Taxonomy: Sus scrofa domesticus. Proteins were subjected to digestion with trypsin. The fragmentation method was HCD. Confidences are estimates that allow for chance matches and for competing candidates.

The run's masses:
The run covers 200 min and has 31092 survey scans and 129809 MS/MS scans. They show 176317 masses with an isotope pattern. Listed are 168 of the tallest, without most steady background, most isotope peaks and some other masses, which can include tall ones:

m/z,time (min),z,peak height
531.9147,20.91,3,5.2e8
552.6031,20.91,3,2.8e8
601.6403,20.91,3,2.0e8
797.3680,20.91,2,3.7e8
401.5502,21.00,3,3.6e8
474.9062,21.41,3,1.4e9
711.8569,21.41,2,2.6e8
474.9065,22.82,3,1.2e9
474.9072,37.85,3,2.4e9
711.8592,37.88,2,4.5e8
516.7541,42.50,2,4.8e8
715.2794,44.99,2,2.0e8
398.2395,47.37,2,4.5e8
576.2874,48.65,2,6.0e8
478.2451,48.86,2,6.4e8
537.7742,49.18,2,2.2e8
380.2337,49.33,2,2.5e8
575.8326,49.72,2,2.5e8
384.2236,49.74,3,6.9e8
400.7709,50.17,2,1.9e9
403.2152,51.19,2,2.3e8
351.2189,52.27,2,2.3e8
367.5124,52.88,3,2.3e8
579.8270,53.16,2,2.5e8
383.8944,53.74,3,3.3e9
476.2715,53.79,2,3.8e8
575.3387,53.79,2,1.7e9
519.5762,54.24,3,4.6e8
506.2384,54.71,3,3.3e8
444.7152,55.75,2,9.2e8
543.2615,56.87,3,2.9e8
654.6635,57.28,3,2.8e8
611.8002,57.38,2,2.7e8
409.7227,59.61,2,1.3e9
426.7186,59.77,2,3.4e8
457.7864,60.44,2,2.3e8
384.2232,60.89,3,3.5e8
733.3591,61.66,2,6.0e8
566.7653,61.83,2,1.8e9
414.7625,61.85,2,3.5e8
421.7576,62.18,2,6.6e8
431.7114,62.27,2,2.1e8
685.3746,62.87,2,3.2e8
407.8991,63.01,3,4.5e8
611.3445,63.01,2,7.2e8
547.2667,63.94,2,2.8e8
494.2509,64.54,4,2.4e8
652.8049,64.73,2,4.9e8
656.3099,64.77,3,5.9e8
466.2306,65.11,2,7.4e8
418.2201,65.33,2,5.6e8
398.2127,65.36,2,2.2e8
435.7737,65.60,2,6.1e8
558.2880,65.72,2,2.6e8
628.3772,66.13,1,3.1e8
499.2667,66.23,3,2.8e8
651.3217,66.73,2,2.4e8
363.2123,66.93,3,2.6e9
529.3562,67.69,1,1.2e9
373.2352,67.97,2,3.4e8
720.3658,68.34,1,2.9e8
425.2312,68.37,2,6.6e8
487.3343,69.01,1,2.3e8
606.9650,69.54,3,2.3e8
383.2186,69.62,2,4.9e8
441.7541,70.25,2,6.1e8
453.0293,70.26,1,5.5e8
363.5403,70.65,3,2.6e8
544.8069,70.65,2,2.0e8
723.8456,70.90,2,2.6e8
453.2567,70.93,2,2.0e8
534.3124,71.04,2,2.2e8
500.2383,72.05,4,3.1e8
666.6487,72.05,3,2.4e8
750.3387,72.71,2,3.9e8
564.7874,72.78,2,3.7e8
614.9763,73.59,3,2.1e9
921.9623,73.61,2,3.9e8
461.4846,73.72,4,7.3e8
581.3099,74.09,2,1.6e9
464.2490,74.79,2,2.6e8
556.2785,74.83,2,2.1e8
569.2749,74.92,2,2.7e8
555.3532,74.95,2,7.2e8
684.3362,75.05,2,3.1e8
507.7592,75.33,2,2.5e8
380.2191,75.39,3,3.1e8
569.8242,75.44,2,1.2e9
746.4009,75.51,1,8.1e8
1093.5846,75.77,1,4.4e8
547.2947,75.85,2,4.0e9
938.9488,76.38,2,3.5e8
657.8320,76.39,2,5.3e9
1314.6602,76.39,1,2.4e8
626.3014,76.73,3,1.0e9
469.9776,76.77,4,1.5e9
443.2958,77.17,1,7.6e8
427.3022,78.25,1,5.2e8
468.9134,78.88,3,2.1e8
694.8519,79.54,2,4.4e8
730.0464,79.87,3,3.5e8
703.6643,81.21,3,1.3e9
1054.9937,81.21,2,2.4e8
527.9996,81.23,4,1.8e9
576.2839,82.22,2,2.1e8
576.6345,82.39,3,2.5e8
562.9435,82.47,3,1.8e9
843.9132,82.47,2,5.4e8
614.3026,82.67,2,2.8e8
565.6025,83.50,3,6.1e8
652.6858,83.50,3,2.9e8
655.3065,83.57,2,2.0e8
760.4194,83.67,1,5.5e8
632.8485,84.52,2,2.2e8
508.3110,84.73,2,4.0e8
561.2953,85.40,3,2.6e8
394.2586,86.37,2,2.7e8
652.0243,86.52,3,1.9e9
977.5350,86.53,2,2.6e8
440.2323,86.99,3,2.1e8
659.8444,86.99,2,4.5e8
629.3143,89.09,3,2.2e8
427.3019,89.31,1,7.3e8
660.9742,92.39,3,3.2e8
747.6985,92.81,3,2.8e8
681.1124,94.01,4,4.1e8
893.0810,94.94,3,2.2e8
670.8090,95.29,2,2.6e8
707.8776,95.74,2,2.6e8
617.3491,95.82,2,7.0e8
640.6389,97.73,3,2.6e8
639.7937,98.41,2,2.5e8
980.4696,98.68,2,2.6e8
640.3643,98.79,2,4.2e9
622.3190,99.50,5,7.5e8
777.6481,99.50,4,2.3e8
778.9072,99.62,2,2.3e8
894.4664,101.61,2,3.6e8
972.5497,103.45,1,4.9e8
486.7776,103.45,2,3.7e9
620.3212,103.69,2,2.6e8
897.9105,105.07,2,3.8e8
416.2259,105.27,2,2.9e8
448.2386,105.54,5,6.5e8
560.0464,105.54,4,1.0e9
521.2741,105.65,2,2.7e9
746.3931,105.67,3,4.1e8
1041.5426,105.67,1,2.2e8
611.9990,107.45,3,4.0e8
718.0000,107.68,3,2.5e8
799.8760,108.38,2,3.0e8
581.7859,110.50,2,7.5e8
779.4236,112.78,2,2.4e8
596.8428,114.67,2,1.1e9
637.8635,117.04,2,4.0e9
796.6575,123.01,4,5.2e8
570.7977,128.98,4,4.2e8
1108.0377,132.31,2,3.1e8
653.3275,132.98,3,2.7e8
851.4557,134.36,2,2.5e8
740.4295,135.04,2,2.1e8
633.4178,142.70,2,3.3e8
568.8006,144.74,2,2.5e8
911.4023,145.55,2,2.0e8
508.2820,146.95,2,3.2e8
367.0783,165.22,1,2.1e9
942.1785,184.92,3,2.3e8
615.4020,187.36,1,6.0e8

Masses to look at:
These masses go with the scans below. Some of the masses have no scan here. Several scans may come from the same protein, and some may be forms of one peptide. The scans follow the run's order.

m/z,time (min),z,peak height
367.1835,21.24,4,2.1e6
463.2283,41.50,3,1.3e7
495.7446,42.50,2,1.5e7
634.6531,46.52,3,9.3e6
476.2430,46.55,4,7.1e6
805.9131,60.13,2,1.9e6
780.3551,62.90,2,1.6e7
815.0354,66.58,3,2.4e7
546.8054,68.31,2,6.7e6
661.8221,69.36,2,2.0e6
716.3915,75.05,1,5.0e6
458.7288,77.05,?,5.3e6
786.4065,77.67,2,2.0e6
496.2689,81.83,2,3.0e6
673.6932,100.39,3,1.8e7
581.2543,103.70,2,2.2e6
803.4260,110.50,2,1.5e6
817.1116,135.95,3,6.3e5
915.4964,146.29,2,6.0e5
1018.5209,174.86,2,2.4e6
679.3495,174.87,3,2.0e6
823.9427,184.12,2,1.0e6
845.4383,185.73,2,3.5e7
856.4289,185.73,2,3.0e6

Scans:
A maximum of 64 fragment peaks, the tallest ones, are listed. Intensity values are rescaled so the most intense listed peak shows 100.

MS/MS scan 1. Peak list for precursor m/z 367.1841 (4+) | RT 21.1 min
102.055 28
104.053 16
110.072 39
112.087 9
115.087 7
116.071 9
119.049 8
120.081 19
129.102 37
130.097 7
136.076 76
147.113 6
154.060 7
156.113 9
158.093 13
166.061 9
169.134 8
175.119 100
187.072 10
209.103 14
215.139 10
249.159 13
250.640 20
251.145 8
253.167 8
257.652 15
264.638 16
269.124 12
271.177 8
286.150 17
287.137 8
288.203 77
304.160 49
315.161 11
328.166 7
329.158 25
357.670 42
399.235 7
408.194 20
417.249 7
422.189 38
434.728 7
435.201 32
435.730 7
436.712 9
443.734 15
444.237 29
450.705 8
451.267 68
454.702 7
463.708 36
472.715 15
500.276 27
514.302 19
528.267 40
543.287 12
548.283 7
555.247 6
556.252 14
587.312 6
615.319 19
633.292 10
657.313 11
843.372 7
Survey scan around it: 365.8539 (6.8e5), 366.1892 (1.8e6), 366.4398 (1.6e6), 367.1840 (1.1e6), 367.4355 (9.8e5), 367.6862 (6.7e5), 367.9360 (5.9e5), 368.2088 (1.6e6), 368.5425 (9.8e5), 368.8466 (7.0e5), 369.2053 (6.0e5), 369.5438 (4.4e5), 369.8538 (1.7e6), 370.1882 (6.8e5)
Peak labels: imm E = 102.055, imm H = 110.072, imm R-NH3 = 112.087, imm F = 120.081, imm Y = 136.076, y1-NH3 = 158.093, y1 = 175.119, EG internal = 187.072, b4++ = 264.638, y2-NH3 = 271.177, y2 = 288.203, b5++ = 329.158, b6++ = 357.670, b7++ = 422.189, y3 = 451.267, b8-H2O++ = 463.708, b8++ = 472.715, a4 = 500.276, b4 = 528.267, b5 = 657.313, b7 = 843.372
Interpretation: FRSHEGETAYIR
Conf.: secure
Source protein: Serine/arginine-rich splicing factor 1 (SRSF1, Q3YLA6)

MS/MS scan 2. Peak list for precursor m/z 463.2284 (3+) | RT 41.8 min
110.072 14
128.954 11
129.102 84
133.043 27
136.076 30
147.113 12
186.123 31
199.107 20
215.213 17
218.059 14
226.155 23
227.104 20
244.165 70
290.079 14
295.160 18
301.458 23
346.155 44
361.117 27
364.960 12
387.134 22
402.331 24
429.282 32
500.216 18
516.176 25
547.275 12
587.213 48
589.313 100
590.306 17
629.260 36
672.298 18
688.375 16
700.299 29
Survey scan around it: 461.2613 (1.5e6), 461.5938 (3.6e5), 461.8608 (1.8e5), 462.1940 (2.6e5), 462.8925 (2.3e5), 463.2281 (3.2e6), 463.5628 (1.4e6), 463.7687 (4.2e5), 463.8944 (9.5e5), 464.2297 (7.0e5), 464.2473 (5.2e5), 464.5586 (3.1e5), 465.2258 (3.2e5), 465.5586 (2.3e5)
Peak labels: y1-H2O = 129.102, imm C(cam) = 133.043, y1 = 147.113, y2-H2O = 226.155, y2 = 244.165, y5++ = 295.160, C[+57.0215]GK internal = 346.155, C[+57.0215]EA internal = 361.117, PEC[+57.0215] internal = 387.134, y4 = 429.282, b4 = 500.216, PEC[+57.0215]E internal = 516.176, PEC[+57.0215]EA internal = 587.213, y5 = 589.313, b5 = 629.260, a6 = 672.298, y6 = 688.375, b6 = 700.299
Interpretation: LPEC[+57.0215]EAVC[+57.0215]GKPK
Conf.: secure
Source protein: Haptoglobin (HP, Q8SPS7)

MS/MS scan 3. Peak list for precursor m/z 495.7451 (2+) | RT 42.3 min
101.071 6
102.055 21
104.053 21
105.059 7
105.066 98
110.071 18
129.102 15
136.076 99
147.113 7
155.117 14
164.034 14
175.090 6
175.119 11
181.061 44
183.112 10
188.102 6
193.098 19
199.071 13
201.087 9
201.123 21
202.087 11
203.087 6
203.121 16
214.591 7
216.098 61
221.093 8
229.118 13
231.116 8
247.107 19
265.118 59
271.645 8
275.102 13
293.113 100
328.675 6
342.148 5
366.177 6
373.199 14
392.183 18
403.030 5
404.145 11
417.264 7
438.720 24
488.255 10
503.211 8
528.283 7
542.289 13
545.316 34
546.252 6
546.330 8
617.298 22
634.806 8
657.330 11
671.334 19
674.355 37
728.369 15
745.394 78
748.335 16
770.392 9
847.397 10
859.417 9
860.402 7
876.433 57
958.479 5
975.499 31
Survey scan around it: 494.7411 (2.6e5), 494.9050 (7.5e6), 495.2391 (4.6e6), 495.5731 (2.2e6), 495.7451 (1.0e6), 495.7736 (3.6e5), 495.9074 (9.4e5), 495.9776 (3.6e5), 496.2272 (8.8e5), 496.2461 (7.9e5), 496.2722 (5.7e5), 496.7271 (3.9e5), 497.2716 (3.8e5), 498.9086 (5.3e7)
Peak labels: imm E = 102.055, imm M = 104.053, imm H = 110.071, imm Y = 136.076, y1 = 175.119, a2 = 193.098, b2 = 221.093, y4++ = 271.645, y4 = 542.289, y5 = 671.334, y6 = 770.392
Interpretation: GYVEHMVR
Conf.: probable
Source protein: Haptoglobin (HP, Q8SPS7)
Probably co-isolated: SQYEVMAEQNRK [z=3] - y1 = 147.113, b2 = 216.098, y4 = 545.316, y5 = 674.355, y6 = 745.394, y7 = 876.433, y8 = 975.499

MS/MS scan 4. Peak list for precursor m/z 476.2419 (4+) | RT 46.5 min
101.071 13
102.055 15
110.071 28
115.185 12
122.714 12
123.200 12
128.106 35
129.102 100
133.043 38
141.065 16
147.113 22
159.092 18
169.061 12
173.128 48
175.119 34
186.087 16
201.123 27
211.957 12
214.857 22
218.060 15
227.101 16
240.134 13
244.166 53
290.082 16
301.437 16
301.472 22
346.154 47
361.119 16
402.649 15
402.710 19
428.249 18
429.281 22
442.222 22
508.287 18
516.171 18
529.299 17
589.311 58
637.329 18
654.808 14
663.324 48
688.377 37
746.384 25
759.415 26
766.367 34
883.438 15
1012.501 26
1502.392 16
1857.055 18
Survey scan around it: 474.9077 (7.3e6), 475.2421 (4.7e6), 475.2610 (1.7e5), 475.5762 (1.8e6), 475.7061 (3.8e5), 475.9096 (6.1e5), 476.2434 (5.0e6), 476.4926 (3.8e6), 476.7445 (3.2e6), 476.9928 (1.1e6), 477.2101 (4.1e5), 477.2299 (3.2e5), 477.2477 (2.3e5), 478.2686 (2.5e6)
Relative to scan 2, this peptide measures about 514.28 Da heavier. Recurring here: scan 2's y1, y2, y4, y5 and y6.
Peak labels: imm E = 102.055, y1-H2O = 129.102, imm C(cam) = 133.043, y1 = 147.113, a2 = 173.128, b2 = 201.123, b3-H2O = 240.134, y2 = 244.166, C[+57.0215]GK internal = 346.154, C[+57.0215]EA internal = 361.119, GEKL internal = 428.249, y4 = 429.281, PEC[+57.0215]E internal = 516.171, y5 = 589.311, y6 = 688.377, y7 = 759.415
Interpretation: VTGEKLPEC[+57.0215]EAVC[+57.0215]GKPK
Conf.: probable
Source protein: Haptoglobin (HP, Q8SPS7)

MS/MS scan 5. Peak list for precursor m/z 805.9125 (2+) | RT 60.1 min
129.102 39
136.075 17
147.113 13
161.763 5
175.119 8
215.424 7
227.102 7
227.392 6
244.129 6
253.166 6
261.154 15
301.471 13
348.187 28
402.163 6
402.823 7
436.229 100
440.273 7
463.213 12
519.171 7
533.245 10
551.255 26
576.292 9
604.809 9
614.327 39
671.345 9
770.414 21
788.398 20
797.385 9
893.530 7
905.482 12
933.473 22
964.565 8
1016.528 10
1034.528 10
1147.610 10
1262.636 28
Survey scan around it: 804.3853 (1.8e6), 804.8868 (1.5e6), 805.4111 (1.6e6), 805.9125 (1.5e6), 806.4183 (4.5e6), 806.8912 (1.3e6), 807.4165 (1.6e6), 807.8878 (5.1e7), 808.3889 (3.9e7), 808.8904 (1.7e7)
Peak labels: y1-H2O = 129.102, imm Y = 136.075, y1 = 147.113, y2-NH3 = 244.129, b2-NH3 = 253.166, y2 = 261.154, y3 = 348.187, y4 = 463.213, y5 = 576.292, b6 = 614.327, b7 = 671.345, b8 = 770.414, a9 = 905.482, b9 = 933.473, b10 = 1034.528, b11 = 1147.610, b12 = 1262.636
Interpretation: LRTAGDGVYTLDSNK with an M+1 precursor
Conf.: secure
Source protein: Haptoglobin (HP, Q8SPS7)

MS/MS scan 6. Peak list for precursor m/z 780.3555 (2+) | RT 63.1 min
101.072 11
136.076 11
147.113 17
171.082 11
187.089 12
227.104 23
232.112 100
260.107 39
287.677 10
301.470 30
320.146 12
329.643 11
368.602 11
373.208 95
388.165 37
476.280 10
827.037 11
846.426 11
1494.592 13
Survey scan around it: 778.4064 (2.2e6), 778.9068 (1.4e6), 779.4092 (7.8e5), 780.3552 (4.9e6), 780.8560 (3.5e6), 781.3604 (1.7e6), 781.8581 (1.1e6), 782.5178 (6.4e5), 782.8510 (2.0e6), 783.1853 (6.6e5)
Peak labels: imm Q = 101.072, imm Y = 136.076, y1 = 147.113, PE internal = 227.104, a2 = 232.112, b2 = 260.107, y3 = 373.208, b3 = 388.165, y8 = 846.426
Interpretation: C[+57.0215]VQYYEGSTVPEK
Conf.: probable
Source protein: Haptoglobin (HP, Q8SPS7)

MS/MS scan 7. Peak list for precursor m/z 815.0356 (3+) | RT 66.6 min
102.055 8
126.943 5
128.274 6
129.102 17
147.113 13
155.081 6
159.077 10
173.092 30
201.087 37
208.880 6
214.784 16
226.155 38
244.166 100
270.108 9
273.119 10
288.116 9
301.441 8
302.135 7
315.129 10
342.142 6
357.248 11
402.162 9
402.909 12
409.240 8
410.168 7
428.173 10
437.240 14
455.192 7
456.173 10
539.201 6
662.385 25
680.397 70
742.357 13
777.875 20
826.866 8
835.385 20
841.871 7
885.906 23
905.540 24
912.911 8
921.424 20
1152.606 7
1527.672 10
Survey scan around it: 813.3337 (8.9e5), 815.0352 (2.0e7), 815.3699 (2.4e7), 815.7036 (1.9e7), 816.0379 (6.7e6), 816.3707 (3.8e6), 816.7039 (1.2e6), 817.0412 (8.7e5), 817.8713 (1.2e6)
Peak labels: imm E = 102.055, y1-H2O = 129.102, y1 = 147.113, TG internal = 159.077, a2 = 173.092, b2 = 201.087, y2-H2O = 226.155, y2 = 244.166, ETG-H2O internal = 270.108, TGN internal = 273.119, ETG internal = 288.116, b3 = 302.135, NEA internal = 315.129, y3 = 357.248, ETGN internal = 402.162, PPEI internal = 437.240, b5-H2O = 455.192, b5-NH3 = 456.173, y6-H2O = 662.385, y6 = 680.397, y13++ = 742.357, y14++ = 777.875, y15-NH3++ = 826.866, y15++ = 835.385, y16++ = 885.906, y8 = 905.540, y17-NH3++ = 912.911, y17++ = 921.424, y10 = 1152.606
Interpretation: AETGNEATDATDDSC[+57.0215]PKPPEIPK
Conf.: secure
Source protein: Haptoglobin (HP, Q8SPS7)

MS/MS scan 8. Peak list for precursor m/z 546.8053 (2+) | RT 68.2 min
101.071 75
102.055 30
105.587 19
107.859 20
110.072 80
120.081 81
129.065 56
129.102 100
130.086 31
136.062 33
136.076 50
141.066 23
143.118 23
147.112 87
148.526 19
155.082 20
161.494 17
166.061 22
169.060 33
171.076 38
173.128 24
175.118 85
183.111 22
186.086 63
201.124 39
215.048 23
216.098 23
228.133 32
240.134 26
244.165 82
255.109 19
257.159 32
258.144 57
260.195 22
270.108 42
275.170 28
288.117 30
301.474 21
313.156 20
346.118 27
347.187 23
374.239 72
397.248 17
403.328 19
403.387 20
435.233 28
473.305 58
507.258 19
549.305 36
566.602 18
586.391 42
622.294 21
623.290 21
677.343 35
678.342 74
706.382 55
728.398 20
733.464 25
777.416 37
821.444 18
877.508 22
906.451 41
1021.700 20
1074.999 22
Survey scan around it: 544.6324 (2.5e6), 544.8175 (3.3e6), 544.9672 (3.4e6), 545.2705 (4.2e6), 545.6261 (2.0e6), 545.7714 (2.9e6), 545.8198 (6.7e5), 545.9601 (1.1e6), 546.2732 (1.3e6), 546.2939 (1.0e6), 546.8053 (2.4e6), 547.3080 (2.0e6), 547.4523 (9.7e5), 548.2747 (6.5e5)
Peak labels: a2 = 101.071, imm F = 120.081, b2 = 129.065, y1-H2O = 129.102, y1-NH3 = 130.086, y1 = 147.112, b3 = 216.098, b4-H2O = 255.109, y2-H2O = 257.159, y2-NH3 = 258.144, y2 = 275.170, y3 = 374.239, y4 = 473.305, y5 = 586.391, y6 = 733.464, y8 = 877.508
Interpretation: GASGSFIVVQK
Conf.: secure
Source protein: Heterochromatin protein 1-binding protein 3 (HP1BP3, A0A8D1JHF8)

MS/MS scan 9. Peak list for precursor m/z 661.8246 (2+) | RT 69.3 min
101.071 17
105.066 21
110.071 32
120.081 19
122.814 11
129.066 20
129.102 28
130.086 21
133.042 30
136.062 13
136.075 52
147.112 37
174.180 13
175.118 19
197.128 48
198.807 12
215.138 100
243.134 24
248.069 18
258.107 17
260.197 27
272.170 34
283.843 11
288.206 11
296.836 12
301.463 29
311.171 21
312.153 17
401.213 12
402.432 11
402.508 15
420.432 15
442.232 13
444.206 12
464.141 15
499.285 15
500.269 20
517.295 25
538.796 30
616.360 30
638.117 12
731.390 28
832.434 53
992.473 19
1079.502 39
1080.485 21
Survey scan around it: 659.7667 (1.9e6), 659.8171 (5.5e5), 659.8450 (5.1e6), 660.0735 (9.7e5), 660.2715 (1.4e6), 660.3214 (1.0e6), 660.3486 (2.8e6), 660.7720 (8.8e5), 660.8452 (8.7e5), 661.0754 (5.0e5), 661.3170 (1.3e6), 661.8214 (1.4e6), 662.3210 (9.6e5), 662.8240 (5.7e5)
Peak labels: imm Q = 101.071, y1-H2O = 129.102, y1-NH3 = 130.086, imm C(cam) = 133.042, y1 = 147.112, a2 = 215.138, b2 = 243.134, SC[+57.0215] internal = 248.069, QE internal = 258.107, y2 = 260.197, b3-H2O = 312.153, TDVQ internal = 444.206, SC[+57.0215]TD internal = 464.141, y4-H2O = 499.285, y4-NH3 = 500.269, y4 = 517.295, y5 = 616.360, y6 = 731.390, y7 = 832.434, y8 = 992.473, y9 = 1079.502
Interpretation: ELSC[+57.0215]TDVQELK with an M+1 precursor
Conf.: probable
Source protein: TBC1 domain family member 24 (TBC1D24, A0A8D2BVV2)

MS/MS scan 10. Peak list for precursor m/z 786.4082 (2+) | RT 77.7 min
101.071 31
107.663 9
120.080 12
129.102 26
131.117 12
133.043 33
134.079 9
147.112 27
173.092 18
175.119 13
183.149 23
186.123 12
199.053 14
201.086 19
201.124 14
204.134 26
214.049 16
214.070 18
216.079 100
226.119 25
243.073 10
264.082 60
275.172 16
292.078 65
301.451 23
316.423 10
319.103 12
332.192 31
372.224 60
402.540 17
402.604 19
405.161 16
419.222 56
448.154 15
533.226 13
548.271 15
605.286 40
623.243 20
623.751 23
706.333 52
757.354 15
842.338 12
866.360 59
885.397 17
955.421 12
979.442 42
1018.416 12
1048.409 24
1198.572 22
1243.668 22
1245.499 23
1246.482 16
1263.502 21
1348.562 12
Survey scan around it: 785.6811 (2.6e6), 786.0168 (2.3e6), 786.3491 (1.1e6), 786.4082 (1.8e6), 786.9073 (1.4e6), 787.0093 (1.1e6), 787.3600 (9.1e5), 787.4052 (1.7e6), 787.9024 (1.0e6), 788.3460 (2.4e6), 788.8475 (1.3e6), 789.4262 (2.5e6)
Peak labels: imm Q = 101.071, y1-H2O = 129.102, y1 = 147.112, a2 = 173.092, b2 = 201.086, y2 = 275.172, y3 = 372.224, b8 = 885.397, y11 = 1243.668
Interpretation: AEQPISQMTTLPQK
Conf.: probable
Source protein: Prostacyclin synthase (A0A4X1UHI7)

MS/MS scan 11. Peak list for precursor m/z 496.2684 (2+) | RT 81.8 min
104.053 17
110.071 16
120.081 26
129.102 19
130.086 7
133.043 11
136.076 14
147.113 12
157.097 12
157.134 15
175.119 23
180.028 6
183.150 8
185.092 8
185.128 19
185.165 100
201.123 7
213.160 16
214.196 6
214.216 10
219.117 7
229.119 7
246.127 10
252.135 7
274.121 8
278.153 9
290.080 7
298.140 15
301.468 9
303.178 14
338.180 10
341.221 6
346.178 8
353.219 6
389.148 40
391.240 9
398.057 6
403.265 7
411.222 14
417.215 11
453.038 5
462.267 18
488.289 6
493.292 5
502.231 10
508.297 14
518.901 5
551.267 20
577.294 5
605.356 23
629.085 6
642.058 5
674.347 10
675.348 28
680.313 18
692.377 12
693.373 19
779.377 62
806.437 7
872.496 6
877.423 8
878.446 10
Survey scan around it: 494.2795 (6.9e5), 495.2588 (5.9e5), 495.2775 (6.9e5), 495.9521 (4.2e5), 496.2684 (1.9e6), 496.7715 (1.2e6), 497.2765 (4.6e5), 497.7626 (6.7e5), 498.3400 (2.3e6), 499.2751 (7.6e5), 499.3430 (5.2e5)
Peak labels: imm M = 104.053, y1-H2O = 129.102, y1-NH3 = 130.086, imm C(cam) = 133.043, y1 = 147.113, a2 = 185.165, b2 = 213.160, y2 = 278.153, VEC[+57.0215] internal = 389.148, y3 = 391.240, VEC[+57.0215]I internal = 502.231, y4 = 551.267, y5 = 680.313, y6 = 779.377, y7 = 878.446
Interpretation: LVVEC[+57.0215]IMK
Conf.: secure
Source protein: Fatty acid-binding protein, adipocyte (FABP4, O97788)

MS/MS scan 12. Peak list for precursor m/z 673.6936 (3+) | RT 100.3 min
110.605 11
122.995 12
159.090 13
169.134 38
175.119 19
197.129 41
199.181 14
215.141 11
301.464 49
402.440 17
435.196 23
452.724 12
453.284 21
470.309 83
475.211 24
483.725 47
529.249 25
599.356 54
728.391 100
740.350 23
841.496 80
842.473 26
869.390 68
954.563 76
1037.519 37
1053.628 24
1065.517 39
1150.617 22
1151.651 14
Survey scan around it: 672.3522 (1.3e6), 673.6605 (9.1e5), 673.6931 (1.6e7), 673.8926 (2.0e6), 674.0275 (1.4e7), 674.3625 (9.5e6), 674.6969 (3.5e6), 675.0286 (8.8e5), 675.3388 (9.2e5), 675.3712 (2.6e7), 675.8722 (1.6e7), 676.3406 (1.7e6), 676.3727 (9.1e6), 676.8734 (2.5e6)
Peak labels: imm W = 159.090, PV-CO internal = 169.134, y1 = 175.119, PV internal = 197.129, b7++ = 435.196, y4-NH3 = 453.284, y4 = 470.309, b8-NH3++ = 475.211, b8++ = 483.725, b4 = 529.249, y5 = 599.356, y6 = 728.391, b6 = 740.350, b7 = 869.390, y8 = 954.563, a9 = 1037.519, y9 = 1053.628, b9 = 1065.517
Interpretation: AWRDPNEPVLLEEPVVR
Conf.: secure
Source protein: a variant or close relative of Aldo-keto reductase family 1 member A1 (AKR1A1, P50578)

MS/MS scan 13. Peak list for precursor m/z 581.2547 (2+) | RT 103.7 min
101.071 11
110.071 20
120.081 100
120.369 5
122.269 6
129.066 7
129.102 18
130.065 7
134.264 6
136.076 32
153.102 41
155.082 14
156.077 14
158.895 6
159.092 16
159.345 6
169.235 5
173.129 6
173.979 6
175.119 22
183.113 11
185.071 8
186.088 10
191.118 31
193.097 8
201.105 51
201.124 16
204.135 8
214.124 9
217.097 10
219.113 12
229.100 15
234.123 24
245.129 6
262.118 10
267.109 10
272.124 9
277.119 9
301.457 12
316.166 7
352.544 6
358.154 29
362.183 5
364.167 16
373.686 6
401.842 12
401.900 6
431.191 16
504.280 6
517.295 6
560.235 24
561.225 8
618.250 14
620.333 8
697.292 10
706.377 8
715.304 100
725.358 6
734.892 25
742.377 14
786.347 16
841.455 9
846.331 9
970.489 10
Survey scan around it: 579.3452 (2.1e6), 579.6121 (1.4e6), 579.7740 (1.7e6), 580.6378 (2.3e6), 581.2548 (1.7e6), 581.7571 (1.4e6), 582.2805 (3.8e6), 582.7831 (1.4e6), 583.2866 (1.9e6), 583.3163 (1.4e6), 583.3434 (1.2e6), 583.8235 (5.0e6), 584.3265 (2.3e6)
Peak labels: imm H = 110.071, imm F = 120.081, PG internal = 155.082, y1 = 156.077, a2 = 191.118, b2-H2O = 201.105, b2 = 219.113, PM internal = 229.100, FP internal = 245.129, y2-H2O = 267.109, FE internal = 277.119, b3 = 316.166, y6++ = 358.154, PGFE internal = 431.191, PGFEE internal = 560.235, y4 = 561.225, y5 = 618.250, y6-H2O = 697.292, y6 = 715.304, y7 = 846.331
Interpretation: AFPMPGFEEH
Conf.: secure
Source protein: Serine hydroxymethyltransferase (A0A4X1W6X7)

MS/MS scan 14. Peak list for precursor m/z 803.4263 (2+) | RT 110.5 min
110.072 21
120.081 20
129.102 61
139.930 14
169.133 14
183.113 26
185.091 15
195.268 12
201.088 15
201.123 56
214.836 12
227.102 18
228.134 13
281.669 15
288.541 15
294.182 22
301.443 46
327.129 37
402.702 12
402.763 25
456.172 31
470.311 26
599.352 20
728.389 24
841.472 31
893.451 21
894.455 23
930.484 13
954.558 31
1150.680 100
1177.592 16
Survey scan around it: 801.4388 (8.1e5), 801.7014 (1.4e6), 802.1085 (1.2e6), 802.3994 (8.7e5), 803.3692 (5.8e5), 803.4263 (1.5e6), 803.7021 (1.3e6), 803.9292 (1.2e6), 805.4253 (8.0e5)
Compared with scan 12, this peptide measures about 413.22 Da lighter. Recurring here: scan 12's y4, y5, y6 and y8. Moved by the same mass: that scan's b6 to 327.129 (b3 here), b7 to 456.172 (b4 here).
Peak labels: a2 = 185.091, b3 = 327.129, b4 = 456.172, y4 = 470.311, y5 = 599.352, y6 = 728.389, y7 = 841.472, y8 = 954.558, y10 = 1150.680
Interpretation: DPNEPVLLEEPVVR
Conf.: secure
Source protein: a variant or close relative of Aldo-keto reductase family 1 member A1 (AKR1A1, P50578)

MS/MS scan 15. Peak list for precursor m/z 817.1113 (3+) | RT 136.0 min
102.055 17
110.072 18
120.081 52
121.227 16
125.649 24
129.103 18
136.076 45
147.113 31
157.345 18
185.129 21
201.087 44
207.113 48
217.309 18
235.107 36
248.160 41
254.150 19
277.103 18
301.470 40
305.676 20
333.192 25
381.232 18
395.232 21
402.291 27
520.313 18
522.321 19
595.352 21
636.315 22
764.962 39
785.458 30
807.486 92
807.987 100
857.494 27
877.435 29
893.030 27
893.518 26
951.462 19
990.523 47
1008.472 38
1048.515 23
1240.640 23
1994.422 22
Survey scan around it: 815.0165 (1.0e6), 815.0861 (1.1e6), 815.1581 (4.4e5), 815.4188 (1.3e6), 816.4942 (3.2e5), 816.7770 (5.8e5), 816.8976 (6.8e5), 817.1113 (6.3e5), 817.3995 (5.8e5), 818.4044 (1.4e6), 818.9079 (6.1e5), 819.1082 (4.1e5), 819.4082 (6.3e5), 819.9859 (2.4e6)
Peak labels: a1 = 102.055, imm F = 120.081, y1-H2O = 129.103, imm Y = 136.076, y1 = 147.113, b2 = 201.087, y2 = 248.160, y14++ = 785.458, y16++ = 857.494, y17++ = 893.030
Interpretation: EAVESFAGSPLIYRPVAIALDTK with an M+2 precursor
Conf.: probable
Source protein: Pyruvate kinase (PKLR, A0A8D0XGM6)

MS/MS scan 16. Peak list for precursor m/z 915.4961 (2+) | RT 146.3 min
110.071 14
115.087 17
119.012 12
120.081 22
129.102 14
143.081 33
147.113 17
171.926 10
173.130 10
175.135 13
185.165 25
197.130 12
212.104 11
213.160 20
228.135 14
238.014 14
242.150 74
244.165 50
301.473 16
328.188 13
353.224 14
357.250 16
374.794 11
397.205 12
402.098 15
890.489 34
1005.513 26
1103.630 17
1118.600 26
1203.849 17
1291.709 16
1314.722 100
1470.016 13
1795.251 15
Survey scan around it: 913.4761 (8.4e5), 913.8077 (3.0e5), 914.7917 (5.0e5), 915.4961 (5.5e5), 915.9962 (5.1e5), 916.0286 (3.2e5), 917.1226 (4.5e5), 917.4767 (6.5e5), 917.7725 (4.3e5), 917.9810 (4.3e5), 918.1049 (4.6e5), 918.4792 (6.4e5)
Peak labels: a2 = 185.165, b2 = 213.160, b3 = 328.188, b4-H2O = 397.205, y8 = 890.489, y9 = 1005.513, y10 = 1118.600, y12 = 1314.722
Interpretation: VLDSTPVLDSVLSESLR
Conf.: probable
Source protein: Prostacyclin synthase (A0A4X1UHI7)

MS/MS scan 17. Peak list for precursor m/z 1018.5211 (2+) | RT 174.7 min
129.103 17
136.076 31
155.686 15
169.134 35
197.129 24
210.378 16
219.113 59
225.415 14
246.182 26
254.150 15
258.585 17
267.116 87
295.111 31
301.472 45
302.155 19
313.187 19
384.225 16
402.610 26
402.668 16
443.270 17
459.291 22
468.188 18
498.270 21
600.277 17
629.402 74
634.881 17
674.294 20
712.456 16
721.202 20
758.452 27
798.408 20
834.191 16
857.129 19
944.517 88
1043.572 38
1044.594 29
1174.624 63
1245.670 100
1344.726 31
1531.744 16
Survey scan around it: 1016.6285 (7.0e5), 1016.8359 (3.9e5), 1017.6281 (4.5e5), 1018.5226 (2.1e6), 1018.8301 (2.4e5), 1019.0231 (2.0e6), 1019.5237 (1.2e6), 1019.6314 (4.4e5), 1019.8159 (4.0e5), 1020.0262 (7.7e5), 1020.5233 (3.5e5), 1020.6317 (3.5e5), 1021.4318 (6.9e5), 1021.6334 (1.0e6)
Peak labels: y1-H2O = 129.103, imm Y = 136.076, PV-CO internal = 169.134, PV internal = 197.129, y2 = 246.182, GPV internal = 254.150, a2 = 267.116, b2 = 295.111, VAM internal = 302.155, NVV internal = 313.187, GLNV internal = 384.225, y4 = 459.291, PVVAM internal = 498.270, y6 = 629.402, b7-H2O = 674.294, y7 = 758.452, y8 = 944.517, y9 = 1043.572, y10 = 1174.624, y11 = 1245.670, y12 = 1344.726
Interpretation: YMGSGPVVAMVWEGLNVVK
Conf.: secure
Source protein: Nucleoside diphosphate kinase B (NME2, Q2EN76)

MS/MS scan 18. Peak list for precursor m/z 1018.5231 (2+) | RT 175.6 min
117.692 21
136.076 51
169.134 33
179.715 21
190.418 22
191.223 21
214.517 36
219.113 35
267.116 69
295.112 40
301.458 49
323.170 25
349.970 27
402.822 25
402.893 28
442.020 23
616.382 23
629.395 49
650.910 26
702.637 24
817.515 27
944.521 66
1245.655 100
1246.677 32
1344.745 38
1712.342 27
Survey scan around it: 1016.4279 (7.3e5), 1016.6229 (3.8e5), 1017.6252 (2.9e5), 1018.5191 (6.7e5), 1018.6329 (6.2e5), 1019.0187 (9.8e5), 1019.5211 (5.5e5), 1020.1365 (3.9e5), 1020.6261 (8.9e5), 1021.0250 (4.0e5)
Same precursor as scan 17. The peaks in common include that scan's b2, y6, y8, y11 and y12.
Peak labels: imm Y = 136.076, a2 = 267.116, b2 = 295.112, y6 = 629.395, y8 = 944.521, y11 = 1245.655, y12 = 1344.745
Interpretation: YMGSGPVVAMVWEGLNVVK
Conf.: probable
Source protein: Nucleoside diphosphate kinase B (NME2, Q2EN76)

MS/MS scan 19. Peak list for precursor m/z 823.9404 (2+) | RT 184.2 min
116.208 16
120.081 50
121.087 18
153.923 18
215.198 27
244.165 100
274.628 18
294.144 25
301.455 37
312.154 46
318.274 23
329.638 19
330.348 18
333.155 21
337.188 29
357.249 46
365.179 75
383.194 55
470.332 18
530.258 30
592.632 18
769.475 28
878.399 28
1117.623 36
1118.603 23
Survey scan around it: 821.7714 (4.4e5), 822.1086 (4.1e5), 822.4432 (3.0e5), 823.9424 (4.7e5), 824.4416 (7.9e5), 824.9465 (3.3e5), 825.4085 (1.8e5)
Peak labels: imm F = 120.081, y2 = 244.165, b3-H2O = 294.144, b3 = 312.154, FGQ internal = 333.155, y3 = 357.249, b4-H2O = 365.179, b4 = 383.194, y4 = 470.332, b5 = 530.258, y7 = 769.475, b8 = 878.399, y10 = 1117.623
Interpretation: [-17.0265]-QLSAFGQYVAEILPK
Conf.: secure
Source protein: NADH dehydrogenase [ubiquinone] iron-sulfur protein 3, mitochondrial (A0A8D0PQH6)

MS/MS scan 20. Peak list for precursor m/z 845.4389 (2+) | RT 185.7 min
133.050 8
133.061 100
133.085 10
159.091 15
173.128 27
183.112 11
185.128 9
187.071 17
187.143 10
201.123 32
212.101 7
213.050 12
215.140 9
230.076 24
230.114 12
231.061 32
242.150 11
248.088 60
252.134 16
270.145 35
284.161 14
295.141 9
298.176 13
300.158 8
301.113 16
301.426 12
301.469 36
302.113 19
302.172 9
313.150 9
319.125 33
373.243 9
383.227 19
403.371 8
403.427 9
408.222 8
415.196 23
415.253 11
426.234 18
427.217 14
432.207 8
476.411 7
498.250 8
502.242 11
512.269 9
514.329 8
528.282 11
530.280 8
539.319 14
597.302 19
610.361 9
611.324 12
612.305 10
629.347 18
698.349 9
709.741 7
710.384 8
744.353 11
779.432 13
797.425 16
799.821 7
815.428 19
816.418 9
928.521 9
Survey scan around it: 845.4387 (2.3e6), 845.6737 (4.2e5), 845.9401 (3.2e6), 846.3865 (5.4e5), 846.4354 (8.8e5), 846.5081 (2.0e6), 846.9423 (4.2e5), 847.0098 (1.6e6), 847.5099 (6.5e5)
Peak labels: y1 = 133.061, imm W = 159.091, a2 = 173.128, b2-H2O = 183.112, IA internal = 185.128, AD internal = 187.071, TI-CO internal = 187.143, b2 = 201.123, QT-H2O internal = 212.101, TI internal = 215.140, y2-H2O = 230.076, QT internal = 230.114, y2-NH3 = 231.061, IQ internal = 242.150, y2 = 248.088, b3-H2O = 270.145, TSI-H2O internal = 284.161, IAD internal = 300.158, y3-H2O = 301.113, DW internal = 302.113, TSI internal = 302.172, y3 = 319.125, b4-H2O = 383.227, LDW internal = 415.196, TSIL internal = 415.253, y4 = 432.207, b5 = 514.329, ILDW internal = 528.282, b6 = 629.347, y7-H2O = 744.353, b7-H2O = 797.425, b7 = 815.428, b8 = 928.521
Interpretation: VTSILDWIQTTIADN
Conf.: secure
Source protein: Haptoglobin (HP, Q8SPS7)

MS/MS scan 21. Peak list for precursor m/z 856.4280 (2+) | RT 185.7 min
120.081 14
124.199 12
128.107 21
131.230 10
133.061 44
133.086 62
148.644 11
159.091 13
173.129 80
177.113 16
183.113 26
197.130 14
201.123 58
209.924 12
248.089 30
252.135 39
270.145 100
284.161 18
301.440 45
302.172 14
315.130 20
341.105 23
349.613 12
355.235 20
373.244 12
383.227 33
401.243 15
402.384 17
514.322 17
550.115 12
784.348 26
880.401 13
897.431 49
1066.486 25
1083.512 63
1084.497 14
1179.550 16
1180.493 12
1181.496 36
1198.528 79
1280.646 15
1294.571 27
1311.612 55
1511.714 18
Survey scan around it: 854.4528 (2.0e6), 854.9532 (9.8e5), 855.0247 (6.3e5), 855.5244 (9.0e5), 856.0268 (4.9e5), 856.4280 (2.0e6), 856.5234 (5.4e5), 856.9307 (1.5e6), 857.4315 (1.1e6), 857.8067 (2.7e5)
Against scan 20, the neutral mass is about 21.98 Da heavier. The peaks in common include that scan's b2, b5 and y1. Moved by the same mass: scan 20's y3 to 341.105.
Peak labels: y1 = 133.061, imm W = 159.091, a2 = 173.129, b2-H2O = 183.113, b2 = 201.123, b3-H2O = 270.145, TSI-H2O internal = 284.161, TSI internal = 302.172, y3 = 341.105, a4 = 373.244, b4-H2O = 383.227, b4 = 401.243, b5 = 514.322, y7 = 784.348, y8-NH3 = 880.401, y8 = 897.431, y9-NH3 = 1066.486, y9 = 1083.512, y10-NH3 = 1181.496, y10 = 1198.528, y11-NH3 = 1294.571, y11 = 1311.612, y13 = 1511.714
Interpretation: VTSILDWIQTTIADN with a sodium ion in place of a proton (+21.982 Da) (unlocalised)
Conf.: probable
Source protein: Haptoglobin (HP, Q8SPS7)

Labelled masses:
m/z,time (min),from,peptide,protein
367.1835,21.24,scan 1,FRSHEGETAYIR,SRSF1
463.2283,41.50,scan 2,LPEC[+57.0215]EAVC[+57.0215]GKPK,HP
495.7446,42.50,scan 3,GYVEHMVR,HP
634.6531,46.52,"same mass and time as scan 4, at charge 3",VTGEKLPEC[+57.0215]EAVC[+57.0215]GKPK,HP
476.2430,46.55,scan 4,VTGEKLPEC[+57.0215]EAVC[+57.0215]GKPK,HP
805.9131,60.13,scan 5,LRTAGDGVYTLDSNK with an M+1 precursor,HP
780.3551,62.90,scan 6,C[+57.0215]VQYYEGSTVPEK,HP
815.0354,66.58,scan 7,AETGNEATDATDDSC[+57.0215]PKPPEIPK,HP
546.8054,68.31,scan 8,GASGSFIVVQK,HP1BP3
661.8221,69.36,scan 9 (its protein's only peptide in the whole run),ELSC[+57.0215]TDVQELK with an M+1 precursor,TBC1D24 (rests on one peptide)
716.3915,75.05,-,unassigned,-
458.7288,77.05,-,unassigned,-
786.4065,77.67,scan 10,AEQPISQMTTLPQK,Prostacyclin synthase (A0A4X1UHI7)
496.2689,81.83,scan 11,LVVEC[+57.0215]IMK,FABP4
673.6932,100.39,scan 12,AWRDPNEPVLLEEPVVR,a variant or close relative of AKR1A1
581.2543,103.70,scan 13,AFPMPGFEEH,Serine hydroxymethyltransferase (A0A4X1W6X7)
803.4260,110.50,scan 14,DPNEPVLLEEPVVR,a variant or close relative of AKR1A1
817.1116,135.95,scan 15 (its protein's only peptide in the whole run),EAVESFAGSPLIYRPVAIALDTK with an M+2 precursor,PKLR (rests on one peptide)
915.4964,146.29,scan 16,VLDSTPVLDSVLSESLR,Prostacyclin synthase (A0A4X1UHI7)
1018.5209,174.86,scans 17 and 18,YMGSGPVVAMVWEGLNVVK,NME2
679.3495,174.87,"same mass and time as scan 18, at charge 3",YMGSGPVVAMVWEGLNVVK,NME2
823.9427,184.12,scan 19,[-17.0265]-QLSAFGQYVAEILPK,"NADH dehydrogenase [ubiquinone] iron-sulfur protein 3, mitochondrial (A0A8D0PQH6)"
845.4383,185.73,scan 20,VTSILDWIQTTIADN,HP
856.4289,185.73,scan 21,VTSILDWIQTTIADN with a sodium ion in place of a proton (+21.982 Da) (unlocalised),HP

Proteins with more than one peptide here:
- Scans 2, 3, 4, 5, 6, 7, 20 and 21: 7 peptides of Haptoglobin (HP, Q8SPS7). These scans cover residues 19-49, 58-72, 78-94, 250-262 and 333-347 of its 347 residues.
- Scans 10 and 16: 2 peptides of Prostacyclin synthase (A0A4X1UHI7). These scans cover residues 334-364 of its 514 residues.
- Scans 12 and 14: 2 peptides of Aldo-keto reductase family 1 member A1 (AKR1A1, P50578) or of its close relatives.